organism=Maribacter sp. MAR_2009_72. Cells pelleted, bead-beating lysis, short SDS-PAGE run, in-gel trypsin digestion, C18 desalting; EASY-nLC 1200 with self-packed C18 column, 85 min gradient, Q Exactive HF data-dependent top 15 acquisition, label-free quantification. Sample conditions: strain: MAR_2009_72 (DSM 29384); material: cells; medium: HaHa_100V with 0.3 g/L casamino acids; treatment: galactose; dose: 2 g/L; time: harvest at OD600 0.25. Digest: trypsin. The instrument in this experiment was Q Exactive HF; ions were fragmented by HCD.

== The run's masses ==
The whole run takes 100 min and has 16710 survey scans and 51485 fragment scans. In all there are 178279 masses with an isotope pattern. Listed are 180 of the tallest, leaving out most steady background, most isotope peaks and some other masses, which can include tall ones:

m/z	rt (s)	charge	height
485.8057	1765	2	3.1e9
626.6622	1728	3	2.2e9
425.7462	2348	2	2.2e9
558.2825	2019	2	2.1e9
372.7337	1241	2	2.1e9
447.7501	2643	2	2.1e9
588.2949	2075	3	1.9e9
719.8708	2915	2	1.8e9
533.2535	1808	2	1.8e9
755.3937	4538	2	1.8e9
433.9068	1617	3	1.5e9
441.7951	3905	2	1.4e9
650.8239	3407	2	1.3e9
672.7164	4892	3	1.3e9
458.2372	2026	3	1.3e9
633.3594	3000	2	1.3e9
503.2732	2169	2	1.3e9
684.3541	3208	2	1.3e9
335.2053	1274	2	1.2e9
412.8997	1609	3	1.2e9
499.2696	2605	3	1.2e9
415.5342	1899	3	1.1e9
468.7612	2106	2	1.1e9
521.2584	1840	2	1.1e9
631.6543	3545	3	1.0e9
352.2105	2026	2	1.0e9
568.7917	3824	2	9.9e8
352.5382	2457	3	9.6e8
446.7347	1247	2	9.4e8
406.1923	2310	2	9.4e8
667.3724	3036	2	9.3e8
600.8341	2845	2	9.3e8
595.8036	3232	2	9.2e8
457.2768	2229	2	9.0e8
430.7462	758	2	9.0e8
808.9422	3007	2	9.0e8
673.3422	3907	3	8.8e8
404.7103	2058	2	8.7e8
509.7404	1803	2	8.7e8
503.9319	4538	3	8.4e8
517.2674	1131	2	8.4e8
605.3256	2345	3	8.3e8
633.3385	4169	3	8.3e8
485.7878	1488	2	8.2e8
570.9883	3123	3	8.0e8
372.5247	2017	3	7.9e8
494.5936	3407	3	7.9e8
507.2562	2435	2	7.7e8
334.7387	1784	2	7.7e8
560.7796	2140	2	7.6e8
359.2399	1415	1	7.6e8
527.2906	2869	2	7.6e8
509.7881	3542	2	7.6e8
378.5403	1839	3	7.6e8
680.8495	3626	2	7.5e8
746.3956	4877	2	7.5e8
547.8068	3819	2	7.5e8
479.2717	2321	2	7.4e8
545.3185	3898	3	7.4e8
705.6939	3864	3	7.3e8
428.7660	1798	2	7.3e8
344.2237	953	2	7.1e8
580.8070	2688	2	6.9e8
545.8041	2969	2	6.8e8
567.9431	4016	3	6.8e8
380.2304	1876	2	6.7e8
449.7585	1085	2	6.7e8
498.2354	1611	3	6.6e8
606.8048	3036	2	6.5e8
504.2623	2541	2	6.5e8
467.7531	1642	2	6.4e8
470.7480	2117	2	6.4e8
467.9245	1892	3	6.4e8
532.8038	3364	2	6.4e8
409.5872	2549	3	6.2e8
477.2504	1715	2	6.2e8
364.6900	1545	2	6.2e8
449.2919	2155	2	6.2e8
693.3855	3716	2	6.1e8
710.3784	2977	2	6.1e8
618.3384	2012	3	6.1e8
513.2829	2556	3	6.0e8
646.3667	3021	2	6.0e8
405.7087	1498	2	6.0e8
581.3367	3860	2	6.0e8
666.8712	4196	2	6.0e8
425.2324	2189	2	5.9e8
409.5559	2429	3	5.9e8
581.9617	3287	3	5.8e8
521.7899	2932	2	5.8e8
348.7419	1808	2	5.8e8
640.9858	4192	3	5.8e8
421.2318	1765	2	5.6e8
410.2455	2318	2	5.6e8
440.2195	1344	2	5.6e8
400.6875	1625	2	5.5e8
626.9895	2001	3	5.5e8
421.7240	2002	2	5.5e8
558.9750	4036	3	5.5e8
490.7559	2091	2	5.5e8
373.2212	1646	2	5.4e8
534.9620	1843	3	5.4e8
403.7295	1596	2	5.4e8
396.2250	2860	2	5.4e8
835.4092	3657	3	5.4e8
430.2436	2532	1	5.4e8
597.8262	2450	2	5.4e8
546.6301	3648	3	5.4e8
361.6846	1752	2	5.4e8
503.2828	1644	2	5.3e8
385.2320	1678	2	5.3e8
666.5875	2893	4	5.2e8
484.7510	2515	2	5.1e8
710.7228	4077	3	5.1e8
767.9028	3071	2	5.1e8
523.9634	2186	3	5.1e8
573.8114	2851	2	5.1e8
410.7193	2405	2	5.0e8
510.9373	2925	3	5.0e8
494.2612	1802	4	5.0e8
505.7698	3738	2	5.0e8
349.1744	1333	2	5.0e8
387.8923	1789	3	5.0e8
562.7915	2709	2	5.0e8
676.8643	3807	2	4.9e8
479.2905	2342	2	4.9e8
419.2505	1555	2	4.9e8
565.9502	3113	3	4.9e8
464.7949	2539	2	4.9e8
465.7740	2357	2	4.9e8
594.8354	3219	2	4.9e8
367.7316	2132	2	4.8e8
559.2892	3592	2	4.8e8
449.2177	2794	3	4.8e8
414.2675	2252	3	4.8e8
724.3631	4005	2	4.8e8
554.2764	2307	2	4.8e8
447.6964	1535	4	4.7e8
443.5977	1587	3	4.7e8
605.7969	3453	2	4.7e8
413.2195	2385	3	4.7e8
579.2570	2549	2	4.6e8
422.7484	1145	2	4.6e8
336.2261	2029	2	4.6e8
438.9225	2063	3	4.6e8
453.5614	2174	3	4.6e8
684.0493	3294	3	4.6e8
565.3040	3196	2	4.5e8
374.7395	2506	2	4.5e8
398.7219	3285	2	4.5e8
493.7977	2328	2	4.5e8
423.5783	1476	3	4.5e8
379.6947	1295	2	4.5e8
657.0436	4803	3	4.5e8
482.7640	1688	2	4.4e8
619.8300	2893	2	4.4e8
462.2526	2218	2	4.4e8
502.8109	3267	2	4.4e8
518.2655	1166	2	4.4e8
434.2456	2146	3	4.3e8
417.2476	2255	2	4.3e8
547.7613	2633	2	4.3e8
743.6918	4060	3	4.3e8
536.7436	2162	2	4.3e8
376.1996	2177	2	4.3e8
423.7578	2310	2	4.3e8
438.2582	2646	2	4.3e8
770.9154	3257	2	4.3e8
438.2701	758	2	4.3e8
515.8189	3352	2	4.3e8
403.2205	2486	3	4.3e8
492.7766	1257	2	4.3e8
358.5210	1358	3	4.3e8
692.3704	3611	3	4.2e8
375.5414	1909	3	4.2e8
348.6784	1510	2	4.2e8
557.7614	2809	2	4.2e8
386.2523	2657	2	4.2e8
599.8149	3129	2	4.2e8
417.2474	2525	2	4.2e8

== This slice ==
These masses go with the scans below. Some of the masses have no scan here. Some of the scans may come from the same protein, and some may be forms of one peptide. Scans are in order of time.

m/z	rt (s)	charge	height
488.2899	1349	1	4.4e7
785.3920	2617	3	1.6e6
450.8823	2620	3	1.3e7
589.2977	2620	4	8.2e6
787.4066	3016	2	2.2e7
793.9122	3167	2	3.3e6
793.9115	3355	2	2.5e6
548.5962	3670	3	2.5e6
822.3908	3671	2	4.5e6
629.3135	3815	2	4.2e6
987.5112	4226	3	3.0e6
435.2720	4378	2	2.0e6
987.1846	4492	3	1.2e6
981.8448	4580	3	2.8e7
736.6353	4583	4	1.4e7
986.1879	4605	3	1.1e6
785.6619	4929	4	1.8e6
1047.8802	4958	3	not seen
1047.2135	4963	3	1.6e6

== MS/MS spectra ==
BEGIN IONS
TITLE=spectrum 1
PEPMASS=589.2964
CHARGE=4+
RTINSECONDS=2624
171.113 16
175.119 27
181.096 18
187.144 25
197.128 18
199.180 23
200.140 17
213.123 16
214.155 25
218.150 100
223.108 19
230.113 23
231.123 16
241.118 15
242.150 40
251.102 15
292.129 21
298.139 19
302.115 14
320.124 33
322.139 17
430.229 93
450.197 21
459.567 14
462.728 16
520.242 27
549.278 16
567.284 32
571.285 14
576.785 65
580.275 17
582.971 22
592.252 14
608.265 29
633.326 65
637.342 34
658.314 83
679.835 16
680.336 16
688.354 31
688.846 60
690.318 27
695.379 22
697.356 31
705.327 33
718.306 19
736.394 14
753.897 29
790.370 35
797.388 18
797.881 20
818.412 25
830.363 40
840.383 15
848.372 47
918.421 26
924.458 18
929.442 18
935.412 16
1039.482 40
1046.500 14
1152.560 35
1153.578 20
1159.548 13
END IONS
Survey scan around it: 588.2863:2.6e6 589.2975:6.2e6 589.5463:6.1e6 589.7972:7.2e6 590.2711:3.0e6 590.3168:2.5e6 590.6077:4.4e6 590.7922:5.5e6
Candidate peptides:
* TGYQTGPE(me)IQILDNDKHPDAK (0.85)
Protein: 3-keto-alpha-glucoside-1,2-lyase/3-keto-2-hydroxy-glucal hydratase domain-containing protein (SAMN05192540_1351, A0A1H4LLL6, Maribacter dokdonensis)
Peaks accounted for:
- 218.150: y2
- 430.229: y4
- 567.284: y5
- 695.379: y6
- 924.458: y8
- 462.728: y8++
- 1039.482: y9
- 520.242: y9++
- 1152.560: y10
- 576.785: y10++
- 633.326: y11++
- 697.356: y12++
- 753.897: y13++
- 582.971: y15+++
- 322.139: b3
- 450.197: b4
- 608.265: b6
- 848.372: b8
- 200.140: y2-H2O
- 549.278: y5-H2O
- 688.354: y12-H2O++
- 688.846: y12-NH3++
- 830.363: b8-H2O
- 580.275: a6
- 213.123: internal PE(me)-CO
- 214.155: internal IQ-CO
- 223.108: internal PE(me)-H2O
- 230.113: internal QT
- 241.118: internal PE(me)
- 242.150: internal IQ
- 292.129: internal YQ
- 298.139: internal GPE(me)

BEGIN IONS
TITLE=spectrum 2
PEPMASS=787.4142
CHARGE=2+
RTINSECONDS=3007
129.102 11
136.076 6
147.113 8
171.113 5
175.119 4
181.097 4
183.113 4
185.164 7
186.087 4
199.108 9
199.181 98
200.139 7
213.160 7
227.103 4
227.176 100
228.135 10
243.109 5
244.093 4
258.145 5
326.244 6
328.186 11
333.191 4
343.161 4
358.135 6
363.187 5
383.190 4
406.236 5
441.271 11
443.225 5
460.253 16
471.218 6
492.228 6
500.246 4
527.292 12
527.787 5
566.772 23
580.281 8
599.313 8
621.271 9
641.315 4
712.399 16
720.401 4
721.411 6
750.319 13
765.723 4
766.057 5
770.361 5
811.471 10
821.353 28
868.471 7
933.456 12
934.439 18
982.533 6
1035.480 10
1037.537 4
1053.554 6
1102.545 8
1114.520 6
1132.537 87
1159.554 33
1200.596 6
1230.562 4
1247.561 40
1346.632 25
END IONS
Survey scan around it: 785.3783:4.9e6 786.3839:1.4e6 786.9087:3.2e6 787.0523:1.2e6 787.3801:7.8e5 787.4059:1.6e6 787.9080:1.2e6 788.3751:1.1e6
Candidate peptides:
* ILVDPTLAEEESEK picked at isotope +1 (0.90)
Peaks accounted for:
- 147.113: y1
- 363.187: y3
- 492.228: y4
- 621.271: y5
- 750.319: y6
- 821.353: y7
- 934.439: y8
- 1035.480: y9
- 1132.537: y10
- 566.772: y10++
- 1247.561: y11
- 1346.632: y12
- 227.176: b2
- 326.244: b3
- 441.271: b4
- 129.102: y1-H2O
- 258.145: y2-H2O
- 1114.520: y10-H2O
- 199.181: a2
- 171.113: internal PT-CO
- 181.097: internal PT-H2O
- 185.164: internal LV-CO
- 199.108: internal PT
- 213.160: internal LV
- 328.186: internal LVD
- 641.315: internal PTLAEE

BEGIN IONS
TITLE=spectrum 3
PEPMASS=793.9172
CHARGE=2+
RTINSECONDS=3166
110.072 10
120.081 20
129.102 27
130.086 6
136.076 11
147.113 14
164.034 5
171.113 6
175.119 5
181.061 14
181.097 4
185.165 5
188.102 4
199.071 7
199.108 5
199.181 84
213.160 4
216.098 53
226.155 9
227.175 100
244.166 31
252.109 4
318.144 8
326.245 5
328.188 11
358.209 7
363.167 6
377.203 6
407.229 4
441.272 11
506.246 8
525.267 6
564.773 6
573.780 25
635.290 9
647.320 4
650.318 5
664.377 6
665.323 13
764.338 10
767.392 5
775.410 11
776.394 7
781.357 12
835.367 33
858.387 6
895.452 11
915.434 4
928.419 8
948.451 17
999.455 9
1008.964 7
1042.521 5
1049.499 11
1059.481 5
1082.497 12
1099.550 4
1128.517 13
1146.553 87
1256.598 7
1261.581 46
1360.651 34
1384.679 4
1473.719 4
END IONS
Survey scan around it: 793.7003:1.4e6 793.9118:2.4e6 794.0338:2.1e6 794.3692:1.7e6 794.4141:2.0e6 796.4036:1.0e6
Candidate peptides:
* ILVDPTLAEEESE(me)K (0.85)
Peaks accounted for:
- 147.113: y1
- 377.203: y3
- 506.246: y4
- 635.290: y5
- 764.338: y6
- 835.367: y7
- 948.451: y8
- 1049.499: y9
- 1146.553: y10
- 573.780: y10++
- 1261.581: y11
- 1360.651: y12
- 1473.719: y13
- 227.175: b2
- 326.245: b3
- 441.272: b4
- 129.102: y1-H2O
- 130.086: y1-NH3
- 564.773: y10-H2O++
- 199.181: a2
- 171.113: internal PT-CO
- 181.097: internal PT-H2O
- 185.165: internal LV-CO
- 199.108: internal PT
- 213.160: internal LV
- 328.188: internal LVD

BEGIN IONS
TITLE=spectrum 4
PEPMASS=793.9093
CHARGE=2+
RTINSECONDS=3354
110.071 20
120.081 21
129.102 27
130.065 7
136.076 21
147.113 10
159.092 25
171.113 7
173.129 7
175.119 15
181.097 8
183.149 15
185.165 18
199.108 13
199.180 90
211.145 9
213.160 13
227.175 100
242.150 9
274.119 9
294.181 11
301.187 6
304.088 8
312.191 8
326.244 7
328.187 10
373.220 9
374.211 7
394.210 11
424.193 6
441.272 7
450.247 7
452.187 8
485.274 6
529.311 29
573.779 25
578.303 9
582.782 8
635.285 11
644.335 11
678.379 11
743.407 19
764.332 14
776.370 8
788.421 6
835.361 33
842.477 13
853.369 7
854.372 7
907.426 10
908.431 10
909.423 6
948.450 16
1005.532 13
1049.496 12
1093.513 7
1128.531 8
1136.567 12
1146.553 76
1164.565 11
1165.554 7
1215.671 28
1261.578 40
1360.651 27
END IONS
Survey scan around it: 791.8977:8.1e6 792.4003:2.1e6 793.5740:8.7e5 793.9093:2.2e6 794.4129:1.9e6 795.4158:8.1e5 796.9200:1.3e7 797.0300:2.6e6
Candidate peptides:
* ILVDPTLAEEE(me)SEK (0.30)
* ILVDPTLAEEESE(me)K (0.30)
* ILVDPTLAEE(me)ESEK (0.30)
Same sequence; the site is what is uncertain.
Fragments explained for the leading candidate:
- 147.113: y1
- 635.285: y5
- 764.332: y6
- 835.361: y7
- 948.450: y8
- 1049.496: y9
- 1146.553: y10
- 573.779: y10++
- 1261.578: y11
- 1360.651: y12
- 227.175: b2
- 326.244: b3
- 441.272: b4
- 129.102: y1-H2O
- 1128.531: y10-H2O
- 199.180: a2
- 171.113: internal PT-CO
- 181.097: internal PT-H2O
- 185.165: internal LV-CO
- 199.108: internal PT
- 213.160: internal LV
- 294.181: internal PTL-H2O
- 312.191: internal PTL
- 328.187: internal LVD

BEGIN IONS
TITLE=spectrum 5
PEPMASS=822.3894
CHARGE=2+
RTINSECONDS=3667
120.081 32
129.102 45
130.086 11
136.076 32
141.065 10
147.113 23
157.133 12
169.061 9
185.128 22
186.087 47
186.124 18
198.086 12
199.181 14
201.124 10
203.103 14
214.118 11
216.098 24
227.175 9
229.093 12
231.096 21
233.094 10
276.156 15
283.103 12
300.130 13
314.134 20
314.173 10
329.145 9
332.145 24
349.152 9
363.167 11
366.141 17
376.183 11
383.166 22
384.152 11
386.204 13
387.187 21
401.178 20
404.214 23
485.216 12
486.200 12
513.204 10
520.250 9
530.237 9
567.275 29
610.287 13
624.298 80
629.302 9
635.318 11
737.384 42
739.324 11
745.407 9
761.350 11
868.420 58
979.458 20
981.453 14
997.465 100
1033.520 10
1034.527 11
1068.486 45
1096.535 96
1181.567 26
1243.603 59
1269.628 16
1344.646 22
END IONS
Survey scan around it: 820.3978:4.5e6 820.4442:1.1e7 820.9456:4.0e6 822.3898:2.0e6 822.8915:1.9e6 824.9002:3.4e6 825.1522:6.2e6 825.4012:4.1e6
Candidate peptides:
* ANNTFVEMLGYQEK (0.99)
Peaks accounted for:
- 147.113: y1
- 276.156: y2
- 404.214: y3
- 567.275: y4
- 624.298: y5
- 737.384: y6
- 868.420: y7
- 997.465: y8
- 1096.535: y9
- 1243.603: y10
- 1344.646: y11
- 186.087: b2
- 300.130: b3
- 401.178: b4
- 129.102: y1-H2O
- 130.086: y1-NH3
- 386.204: y3-H2O
- 387.187: y3-NH3
- 979.458: y8-H2O
- 169.061: b2-NH3
- 283.103: b3-NH3
- 383.166: b4-H2O
- 384.152: b4-NH3
- 530.237: b5-H2O
- 629.302: b6-H2O
- 198.086: internal NT-H2O
- 216.098: internal NT
- 229.093: internal NN
- 349.152: internal GYQ
- 363.167: internal NTF
- 120.081: imm(F)
- 136.076: imm(Y)

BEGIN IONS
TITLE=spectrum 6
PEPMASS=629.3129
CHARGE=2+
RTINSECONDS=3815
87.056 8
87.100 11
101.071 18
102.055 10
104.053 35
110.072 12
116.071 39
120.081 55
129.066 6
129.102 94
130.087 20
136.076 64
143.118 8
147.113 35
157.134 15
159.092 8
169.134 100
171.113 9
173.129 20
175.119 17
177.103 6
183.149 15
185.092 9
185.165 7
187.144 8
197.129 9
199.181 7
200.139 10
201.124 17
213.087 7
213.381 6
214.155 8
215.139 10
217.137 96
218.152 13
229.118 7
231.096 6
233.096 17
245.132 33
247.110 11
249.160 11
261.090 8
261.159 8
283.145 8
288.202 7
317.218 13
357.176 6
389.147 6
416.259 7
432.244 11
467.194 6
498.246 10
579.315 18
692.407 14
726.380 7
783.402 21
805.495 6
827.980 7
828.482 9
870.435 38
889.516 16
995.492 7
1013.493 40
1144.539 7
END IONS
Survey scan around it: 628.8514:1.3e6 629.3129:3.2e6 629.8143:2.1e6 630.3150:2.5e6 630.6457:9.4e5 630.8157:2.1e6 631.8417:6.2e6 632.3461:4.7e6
Candidate peptides:
* LME(me)SGFFDVAK (0.90)
Peaks accounted for:
- 147.113: y1
- 218.152: y2
- 317.218: y3
- 432.244: y4
- 579.315: y5
- 726.380: y6
- 783.402: y7
- 870.435: y8
- 1013.493: y9
- 1144.539: y10
- 245.132: b2
- 129.102: y1-H2O
- 130.087: y1-NH3
- 200.139: y2-H2O
- 201.124: y2-NH3
- 995.492: y9-H2O
- 498.246: y9-H2O++
- 217.137: a2
- 143.118: internal VA-CO
- 171.113: internal VA
- 213.087: internal E(me)S-H2O
- 231.096: internal E(me)S
- 467.194: internal GFFD
- 104.053: imm(M)
- 120.081: imm(F)

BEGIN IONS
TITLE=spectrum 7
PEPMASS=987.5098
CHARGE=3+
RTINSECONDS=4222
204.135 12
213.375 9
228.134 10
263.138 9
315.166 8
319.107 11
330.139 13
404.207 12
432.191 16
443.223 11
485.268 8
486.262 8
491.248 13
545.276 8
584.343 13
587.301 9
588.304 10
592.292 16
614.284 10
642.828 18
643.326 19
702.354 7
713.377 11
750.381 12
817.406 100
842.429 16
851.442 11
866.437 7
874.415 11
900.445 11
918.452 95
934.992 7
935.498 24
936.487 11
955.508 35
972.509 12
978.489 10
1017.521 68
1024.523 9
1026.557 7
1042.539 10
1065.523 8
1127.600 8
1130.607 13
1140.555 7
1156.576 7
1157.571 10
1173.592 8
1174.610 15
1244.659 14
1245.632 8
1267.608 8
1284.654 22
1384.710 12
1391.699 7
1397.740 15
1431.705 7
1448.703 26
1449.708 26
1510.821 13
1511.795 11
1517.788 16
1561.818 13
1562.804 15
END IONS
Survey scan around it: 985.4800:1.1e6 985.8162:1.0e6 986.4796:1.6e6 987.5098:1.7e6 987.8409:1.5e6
Candidate peptides:
* NLKEVEEISNQIIGM(ox)NLVTPQTSAEGK picked at isotope +2 (0.98)
Peaks accounted for:
- 204.135: y2
- 404.207: y4
- 491.248: y5
- 592.292: y6
- 817.406: y8
- 918.452: y9
- 1017.521: y10
- 1130.607: y11
- 1244.659: y12
- 1391.699: y13
- 1448.703: y14
- 1561.818: y15
- 228.134: b2
- 485.268: b4
- 584.343: b5
- 713.377: b6
- 842.429: b7
- 955.508: b8
- 1042.539: b9
- 1156.576: b10
- 1284.654: b11
- 642.828: b11++
- 1397.740: b12
- 1510.821: b13
- 315.166: y3-H2O
- 702.354: y7-H2O
- 900.445: y9-H2O
- 1384.710: y14-CH4SO
- 1431.705: y14-NH3
- 1024.523: b9-H2O
- 1267.608: b11-NH3
- 319.107: internal GM(ox)N
- 330.139: internal SNQ
- 432.191: internal IGM(ox)N
- 443.223: internal ISNQ
- 643.326: b11++ M+1
- 1157.571: b10 M+1
- 1449.708: y14 M+1

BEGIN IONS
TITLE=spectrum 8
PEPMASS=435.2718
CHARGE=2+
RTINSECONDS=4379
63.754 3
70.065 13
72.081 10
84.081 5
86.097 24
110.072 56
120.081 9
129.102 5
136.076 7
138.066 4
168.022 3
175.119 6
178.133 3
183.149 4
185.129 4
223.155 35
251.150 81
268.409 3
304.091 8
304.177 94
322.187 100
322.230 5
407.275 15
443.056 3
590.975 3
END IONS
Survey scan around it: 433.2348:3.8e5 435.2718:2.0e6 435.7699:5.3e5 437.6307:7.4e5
Candidate peptides: no confident match

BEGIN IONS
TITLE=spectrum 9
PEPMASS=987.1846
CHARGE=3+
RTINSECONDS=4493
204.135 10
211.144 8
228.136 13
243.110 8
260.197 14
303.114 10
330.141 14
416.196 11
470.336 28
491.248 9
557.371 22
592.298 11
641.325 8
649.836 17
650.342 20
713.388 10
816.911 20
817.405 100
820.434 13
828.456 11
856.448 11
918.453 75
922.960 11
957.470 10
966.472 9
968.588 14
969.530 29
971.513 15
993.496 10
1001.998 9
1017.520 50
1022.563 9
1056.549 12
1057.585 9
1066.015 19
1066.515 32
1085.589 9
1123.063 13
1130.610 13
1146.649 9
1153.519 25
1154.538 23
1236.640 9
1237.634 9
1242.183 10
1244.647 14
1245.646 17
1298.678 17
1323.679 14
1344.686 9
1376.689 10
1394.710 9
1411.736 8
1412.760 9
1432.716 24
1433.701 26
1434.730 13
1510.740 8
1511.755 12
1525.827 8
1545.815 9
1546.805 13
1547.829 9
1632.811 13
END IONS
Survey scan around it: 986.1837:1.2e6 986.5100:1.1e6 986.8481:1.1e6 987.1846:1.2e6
Candidate peptides:
* NLKEVEEISNQIIGM(ox)NLVTPQTSAEGK picked at isotope +1 (0.85)
Peaks accounted for:
- 204.135: y2
- 491.248: y5
- 592.298: y6
- 817.405: y8
- 918.453: y9
- 1017.520: y10
- 1130.610: y11
- 1244.647: y12
- 1237.634: y23++
- 228.136: b2
- 713.388: b6
- 971.513: b17++
- 993.496: y19-H2O++
- 330.141: internal SNQ
- 1245.646: y12 M+1

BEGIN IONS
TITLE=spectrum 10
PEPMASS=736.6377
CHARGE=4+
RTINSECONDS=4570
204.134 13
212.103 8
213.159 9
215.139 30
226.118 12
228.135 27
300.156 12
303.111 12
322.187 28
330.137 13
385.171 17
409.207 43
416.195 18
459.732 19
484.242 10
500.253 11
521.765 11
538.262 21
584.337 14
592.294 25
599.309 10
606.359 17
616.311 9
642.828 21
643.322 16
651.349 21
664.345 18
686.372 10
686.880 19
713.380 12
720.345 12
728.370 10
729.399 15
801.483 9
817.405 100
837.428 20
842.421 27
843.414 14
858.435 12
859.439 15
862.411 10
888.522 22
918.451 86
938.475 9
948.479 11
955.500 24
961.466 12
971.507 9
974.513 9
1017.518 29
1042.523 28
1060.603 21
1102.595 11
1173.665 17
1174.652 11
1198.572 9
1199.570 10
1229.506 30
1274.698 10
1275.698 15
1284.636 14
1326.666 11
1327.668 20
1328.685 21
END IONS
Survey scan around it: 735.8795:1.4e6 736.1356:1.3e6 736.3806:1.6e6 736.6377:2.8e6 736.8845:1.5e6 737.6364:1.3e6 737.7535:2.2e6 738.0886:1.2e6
Candidate peptides:
* NLKEVEEISNQIIGMNLVTPQTSAEGK picked at isotope +1 (0.95)
Peaks accounted for:
- 204.134: y2
- 592.294: y6
- 720.345: y7
- 817.405: y8
- 409.207: y8++
- 918.451: y9
- 459.732: y9++
- 1017.518: y10
- 228.135: b2
- 584.337: b5
- 713.380: b6
- 842.421: b7
- 955.500: b8
- 1042.523: b9
- 521.765: b9++
- 1284.636: b11
- 642.828: b11++
- 500.253: y10-H2O++
- 938.475: b8-NH3
- 213.159: internal LV
- 226.118: internal PQ
- 303.111: internal GMN
- 330.137: internal SNQ
- 416.195: internal IGMN

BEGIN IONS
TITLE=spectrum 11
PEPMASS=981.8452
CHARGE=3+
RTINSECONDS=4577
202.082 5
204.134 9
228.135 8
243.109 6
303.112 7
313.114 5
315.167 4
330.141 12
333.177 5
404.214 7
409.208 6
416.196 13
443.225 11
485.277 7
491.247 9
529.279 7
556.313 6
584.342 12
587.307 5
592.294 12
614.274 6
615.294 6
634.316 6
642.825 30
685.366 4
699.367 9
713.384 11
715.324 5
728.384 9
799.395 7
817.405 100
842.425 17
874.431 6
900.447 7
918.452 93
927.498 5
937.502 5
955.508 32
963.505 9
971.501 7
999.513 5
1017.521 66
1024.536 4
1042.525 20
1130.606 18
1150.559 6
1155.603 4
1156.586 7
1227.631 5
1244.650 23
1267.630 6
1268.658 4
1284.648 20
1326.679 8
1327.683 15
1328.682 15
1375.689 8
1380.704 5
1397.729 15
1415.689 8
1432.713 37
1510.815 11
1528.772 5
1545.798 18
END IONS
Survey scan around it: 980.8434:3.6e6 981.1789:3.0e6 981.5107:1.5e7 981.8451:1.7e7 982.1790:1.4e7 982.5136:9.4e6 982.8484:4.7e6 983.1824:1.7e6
Candidate peptides:
* NLKEVEEISNQIIGMNLVTPQTSAEGK picked at isotope +1 (0.99)
Peaks accounted for:
- 204.134: y2
- 333.177: y3
- 404.214: y4
- 491.247: y5
- 592.294: y6
- 817.405: y8
- 409.208: y8++
- 918.452: y9
- 1017.521: y10
- 1130.606: y11
- 1244.650: y12
- 1375.689: y13
- 1432.713: y14
- 1545.798: y15
- 228.135: b2
- 485.277: b4
- 584.342: b5
- 713.384: b6
- 842.425: b7
- 955.508: b8
- 1156.586: b10
- 1284.648: b11
- 642.825: b11++
- 1397.729: b12
- 699.367: b12++
- 1510.815: b13
- 963.505: b17++
- 315.167: y3-H2O
- 799.395: y8-H2O
- 900.447: y9-H2O
- 999.513: y10-H2O
- 1227.631: y12-NH3
- 1415.689: y14-NH3
- 1528.772: y15-NH3
- 937.502: b8-H2O
- 1024.536: b9-H2O
- 634.316: b11-NH3++
- 1380.704: b12-NH3
- 202.082: internal SN
- 243.109: internal NQ
- 303.112: internal GMN
- 330.141: internal SNQ
- 416.196: internal IGMN
- 443.225: internal ISNQ
- 614.274: internal PQTSAE

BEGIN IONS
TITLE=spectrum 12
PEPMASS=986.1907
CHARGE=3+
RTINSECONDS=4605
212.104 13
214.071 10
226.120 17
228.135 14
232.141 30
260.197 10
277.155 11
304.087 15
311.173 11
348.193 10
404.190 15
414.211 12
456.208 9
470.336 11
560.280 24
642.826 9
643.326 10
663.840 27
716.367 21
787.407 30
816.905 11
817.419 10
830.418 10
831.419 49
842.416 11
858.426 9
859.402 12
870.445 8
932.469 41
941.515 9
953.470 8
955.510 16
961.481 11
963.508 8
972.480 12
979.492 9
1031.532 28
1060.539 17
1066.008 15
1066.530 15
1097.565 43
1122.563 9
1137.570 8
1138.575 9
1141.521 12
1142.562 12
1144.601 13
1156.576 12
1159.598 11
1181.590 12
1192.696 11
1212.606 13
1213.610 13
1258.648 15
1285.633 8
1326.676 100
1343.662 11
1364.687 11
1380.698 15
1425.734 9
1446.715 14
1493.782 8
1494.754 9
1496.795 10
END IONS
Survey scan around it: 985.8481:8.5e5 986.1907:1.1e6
Candidate peptides:
* NLKEVEEISNQIIGMNLVTPQTSAE(me)GK (0.35)
Peaks accounted for:
- 831.419: y8
- 932.469: y9
- 1031.532: y10
- 1144.601: y11
- 1258.648: y12
- 1446.715: y14
- 1122.563: y21++
- 228.135: b2
- 842.416: b7
- 955.510: b8
- 1156.576: b10
- 642.826: b11++
- 963.508: b17++
- 716.367: y7-H2O
- 348.193: b6-H2O++
- 1138.575: b10-H2O
- 1380.698: b12-NH3
- 1493.782: b13-NH3
- 643.326: b11++ M+1

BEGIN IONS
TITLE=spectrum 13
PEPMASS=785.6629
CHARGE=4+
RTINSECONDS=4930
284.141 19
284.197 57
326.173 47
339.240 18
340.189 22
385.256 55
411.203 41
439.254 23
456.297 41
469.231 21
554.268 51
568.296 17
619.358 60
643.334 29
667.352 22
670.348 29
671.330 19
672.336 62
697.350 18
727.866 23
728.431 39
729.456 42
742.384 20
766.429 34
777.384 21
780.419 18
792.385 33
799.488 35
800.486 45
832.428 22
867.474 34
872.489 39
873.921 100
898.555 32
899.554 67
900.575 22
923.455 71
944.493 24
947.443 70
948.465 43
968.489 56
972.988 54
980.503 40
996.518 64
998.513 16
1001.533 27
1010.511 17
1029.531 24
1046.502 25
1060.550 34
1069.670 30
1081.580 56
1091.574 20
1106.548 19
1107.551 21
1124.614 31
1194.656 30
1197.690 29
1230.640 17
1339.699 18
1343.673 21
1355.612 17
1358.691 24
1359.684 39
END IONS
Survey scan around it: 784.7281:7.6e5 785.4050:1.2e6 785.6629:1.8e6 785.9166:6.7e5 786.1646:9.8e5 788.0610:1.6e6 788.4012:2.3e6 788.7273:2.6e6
Candidate peptides:
* IGLMPMPLDILVVYEDNTKETFYAPLR picked at isotope +1 (0.99)
Peaks accounted for:
- 385.256: y3
- 456.297: y4
- 619.358: y5
- 766.429: y6
- 867.474: y7
- 996.518: y8
- 1124.614: y9
- 1339.699: y11
- 670.348: y11++
- 727.866: y12++
- 792.385: y13++
- 873.921: y14++
- 923.455: y15++
- 972.988: y16++
- 1029.531: y17++
- 284.197: b3
- 643.334: b6
- 968.489: b9
- 1081.580: b10
- 1194.656: b11
- 326.173: internal PLD
- 439.254: internal PLDI
- 554.268: internal PMPLD
- 667.352: internal PMPLDI

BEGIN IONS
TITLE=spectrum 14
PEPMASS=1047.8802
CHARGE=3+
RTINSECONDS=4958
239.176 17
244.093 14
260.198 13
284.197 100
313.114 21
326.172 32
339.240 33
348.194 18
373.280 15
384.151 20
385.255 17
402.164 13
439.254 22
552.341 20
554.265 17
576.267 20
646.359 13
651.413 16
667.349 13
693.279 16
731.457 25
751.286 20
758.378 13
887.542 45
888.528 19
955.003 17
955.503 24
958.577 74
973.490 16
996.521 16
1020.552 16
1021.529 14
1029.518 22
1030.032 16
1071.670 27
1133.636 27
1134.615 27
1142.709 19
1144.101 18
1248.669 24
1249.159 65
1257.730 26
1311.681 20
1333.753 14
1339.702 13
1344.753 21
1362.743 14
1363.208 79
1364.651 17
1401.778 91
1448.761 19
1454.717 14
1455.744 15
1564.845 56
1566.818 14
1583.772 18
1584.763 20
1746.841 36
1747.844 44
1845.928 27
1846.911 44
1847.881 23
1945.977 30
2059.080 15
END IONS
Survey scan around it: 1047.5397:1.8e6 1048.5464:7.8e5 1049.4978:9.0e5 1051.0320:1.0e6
Candidate peptides:
* IGLMPMPLDILVVYEDNTKETFYAPLR picked at isotope +3 (0.65)
* IGLMPMPLDILVVYEDN(deam)TKETFYAPLR picked at isotope +2 (0.25)
Deamidation and a 13C precursor both add about 1 Da.
Fragments explained for the leading candidate:
- 385.255: y3
- 996.521: y8
- 1339.702: y11
- 1454.717: y12
- 1583.772: y13
- 1746.841: y14
- 1845.928: y15
- 1029.518: y17++
- 1248.669: y21++
- 284.197: b3
- 1584.763: y13 M+1
- 1747.844: y14 M+1

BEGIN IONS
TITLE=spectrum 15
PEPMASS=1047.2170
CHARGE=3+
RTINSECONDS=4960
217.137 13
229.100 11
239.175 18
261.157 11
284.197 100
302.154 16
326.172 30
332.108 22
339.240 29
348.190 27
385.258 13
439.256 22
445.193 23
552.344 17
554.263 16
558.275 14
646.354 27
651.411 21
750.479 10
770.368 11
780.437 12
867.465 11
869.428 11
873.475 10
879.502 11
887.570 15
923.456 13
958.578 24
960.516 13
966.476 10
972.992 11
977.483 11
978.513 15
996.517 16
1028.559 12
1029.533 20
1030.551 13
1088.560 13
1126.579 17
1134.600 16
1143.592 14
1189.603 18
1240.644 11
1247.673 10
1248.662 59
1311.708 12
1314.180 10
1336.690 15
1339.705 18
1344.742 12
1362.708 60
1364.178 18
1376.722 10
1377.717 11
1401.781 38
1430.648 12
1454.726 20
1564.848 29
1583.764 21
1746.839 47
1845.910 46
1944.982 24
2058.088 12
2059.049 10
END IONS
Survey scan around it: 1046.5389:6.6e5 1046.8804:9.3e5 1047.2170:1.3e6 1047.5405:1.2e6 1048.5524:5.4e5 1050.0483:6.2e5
Candidate peptides:
* IGLMPMPLDILVVYEDNTKETFYAPLR picked at isotope +1 (0.99)
Peaks accounted for:
- 385.258: y3
- 867.465: y7
- 996.517: y8
- 1339.705: y11
- 1454.726: y12
- 1583.764: y13
- 1746.839: y14
- 1845.910: y15
- 923.456: y15++
- 1944.982: y16
- 972.992: y16++
- 1029.533: y17++
- 1143.592: y19++
- 1248.662: y21++
- 1314.180: y22++
- 1362.708: y23++
- 284.197: b3
- 978.513: y8-H2O
- 229.100: internal MP
- 302.154: internal GLM
- 326.172: internal PLD
- 439.256: internal PLDI
- 552.344: internal PLDIL
- 554.263: internal PMPLD
- 651.411: internal PLDILV

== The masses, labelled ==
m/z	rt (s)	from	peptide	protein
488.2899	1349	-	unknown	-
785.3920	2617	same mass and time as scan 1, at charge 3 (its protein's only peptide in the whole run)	TGYQTGPE(me)IQILDNDKHPDAK	3-keto-alpha-glucoside-1,2-lyase/3-keto-2-hydroxy-glucal hydratase domain-containing protein (A0A1H4LLL6) (rests on one peptide)
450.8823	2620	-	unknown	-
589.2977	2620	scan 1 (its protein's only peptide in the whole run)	TGYQTGPE(me)IQILDNDKHPDAK	3-keto-alpha-glucoside-1,2-lyase/3-keto-2-hydroxy-glucal hydratase domain-containing protein (A0A1H4LLL6) (rests on one peptide)
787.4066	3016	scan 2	ILVDPTLAEEESEK picked at isotope +1	-
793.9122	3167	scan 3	ILVDPTLAEEESE(me)K	-
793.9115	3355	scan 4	ILVDPTLAEEE(me)SEK (site uncertain)	-
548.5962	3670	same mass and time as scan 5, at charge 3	ANNTFVEMLGYQEK	-
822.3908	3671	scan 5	ANNTFVEMLGYQEK	-
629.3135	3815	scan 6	LME(me)SGFFDVAK	-
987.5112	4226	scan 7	NLKEVEEISNQIIGM(ox)NLVTPQTSAEGK picked at isotope +2	-
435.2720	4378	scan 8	unknown	-
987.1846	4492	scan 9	NLKEVEEISNQIIGM(ox)NLVTPQTSAEGK picked at isotope +1	-
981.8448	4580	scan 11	NLKEVEEISNQIIGMNLVTPQTSAEGK picked at isotope +1	-
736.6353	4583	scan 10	NLKEVEEISNQIIGMNLVTPQTSAEGK picked at isotope +1	-
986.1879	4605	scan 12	NLKEVEEISNQIIGMNLVTPQTSAE(me)GK (only a guess)	-
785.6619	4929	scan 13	IGLMPMPLDILVVYEDNTKETFYAPLR picked at isotope +1	-
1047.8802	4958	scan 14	IGLMPMPLDILVVYEDNTKETFYAPLR picked at isotope +3 (uncertain)	-
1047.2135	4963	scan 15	IGLMPMPLDILVVYEDNTKETFYAPLR picked at isotope +1	-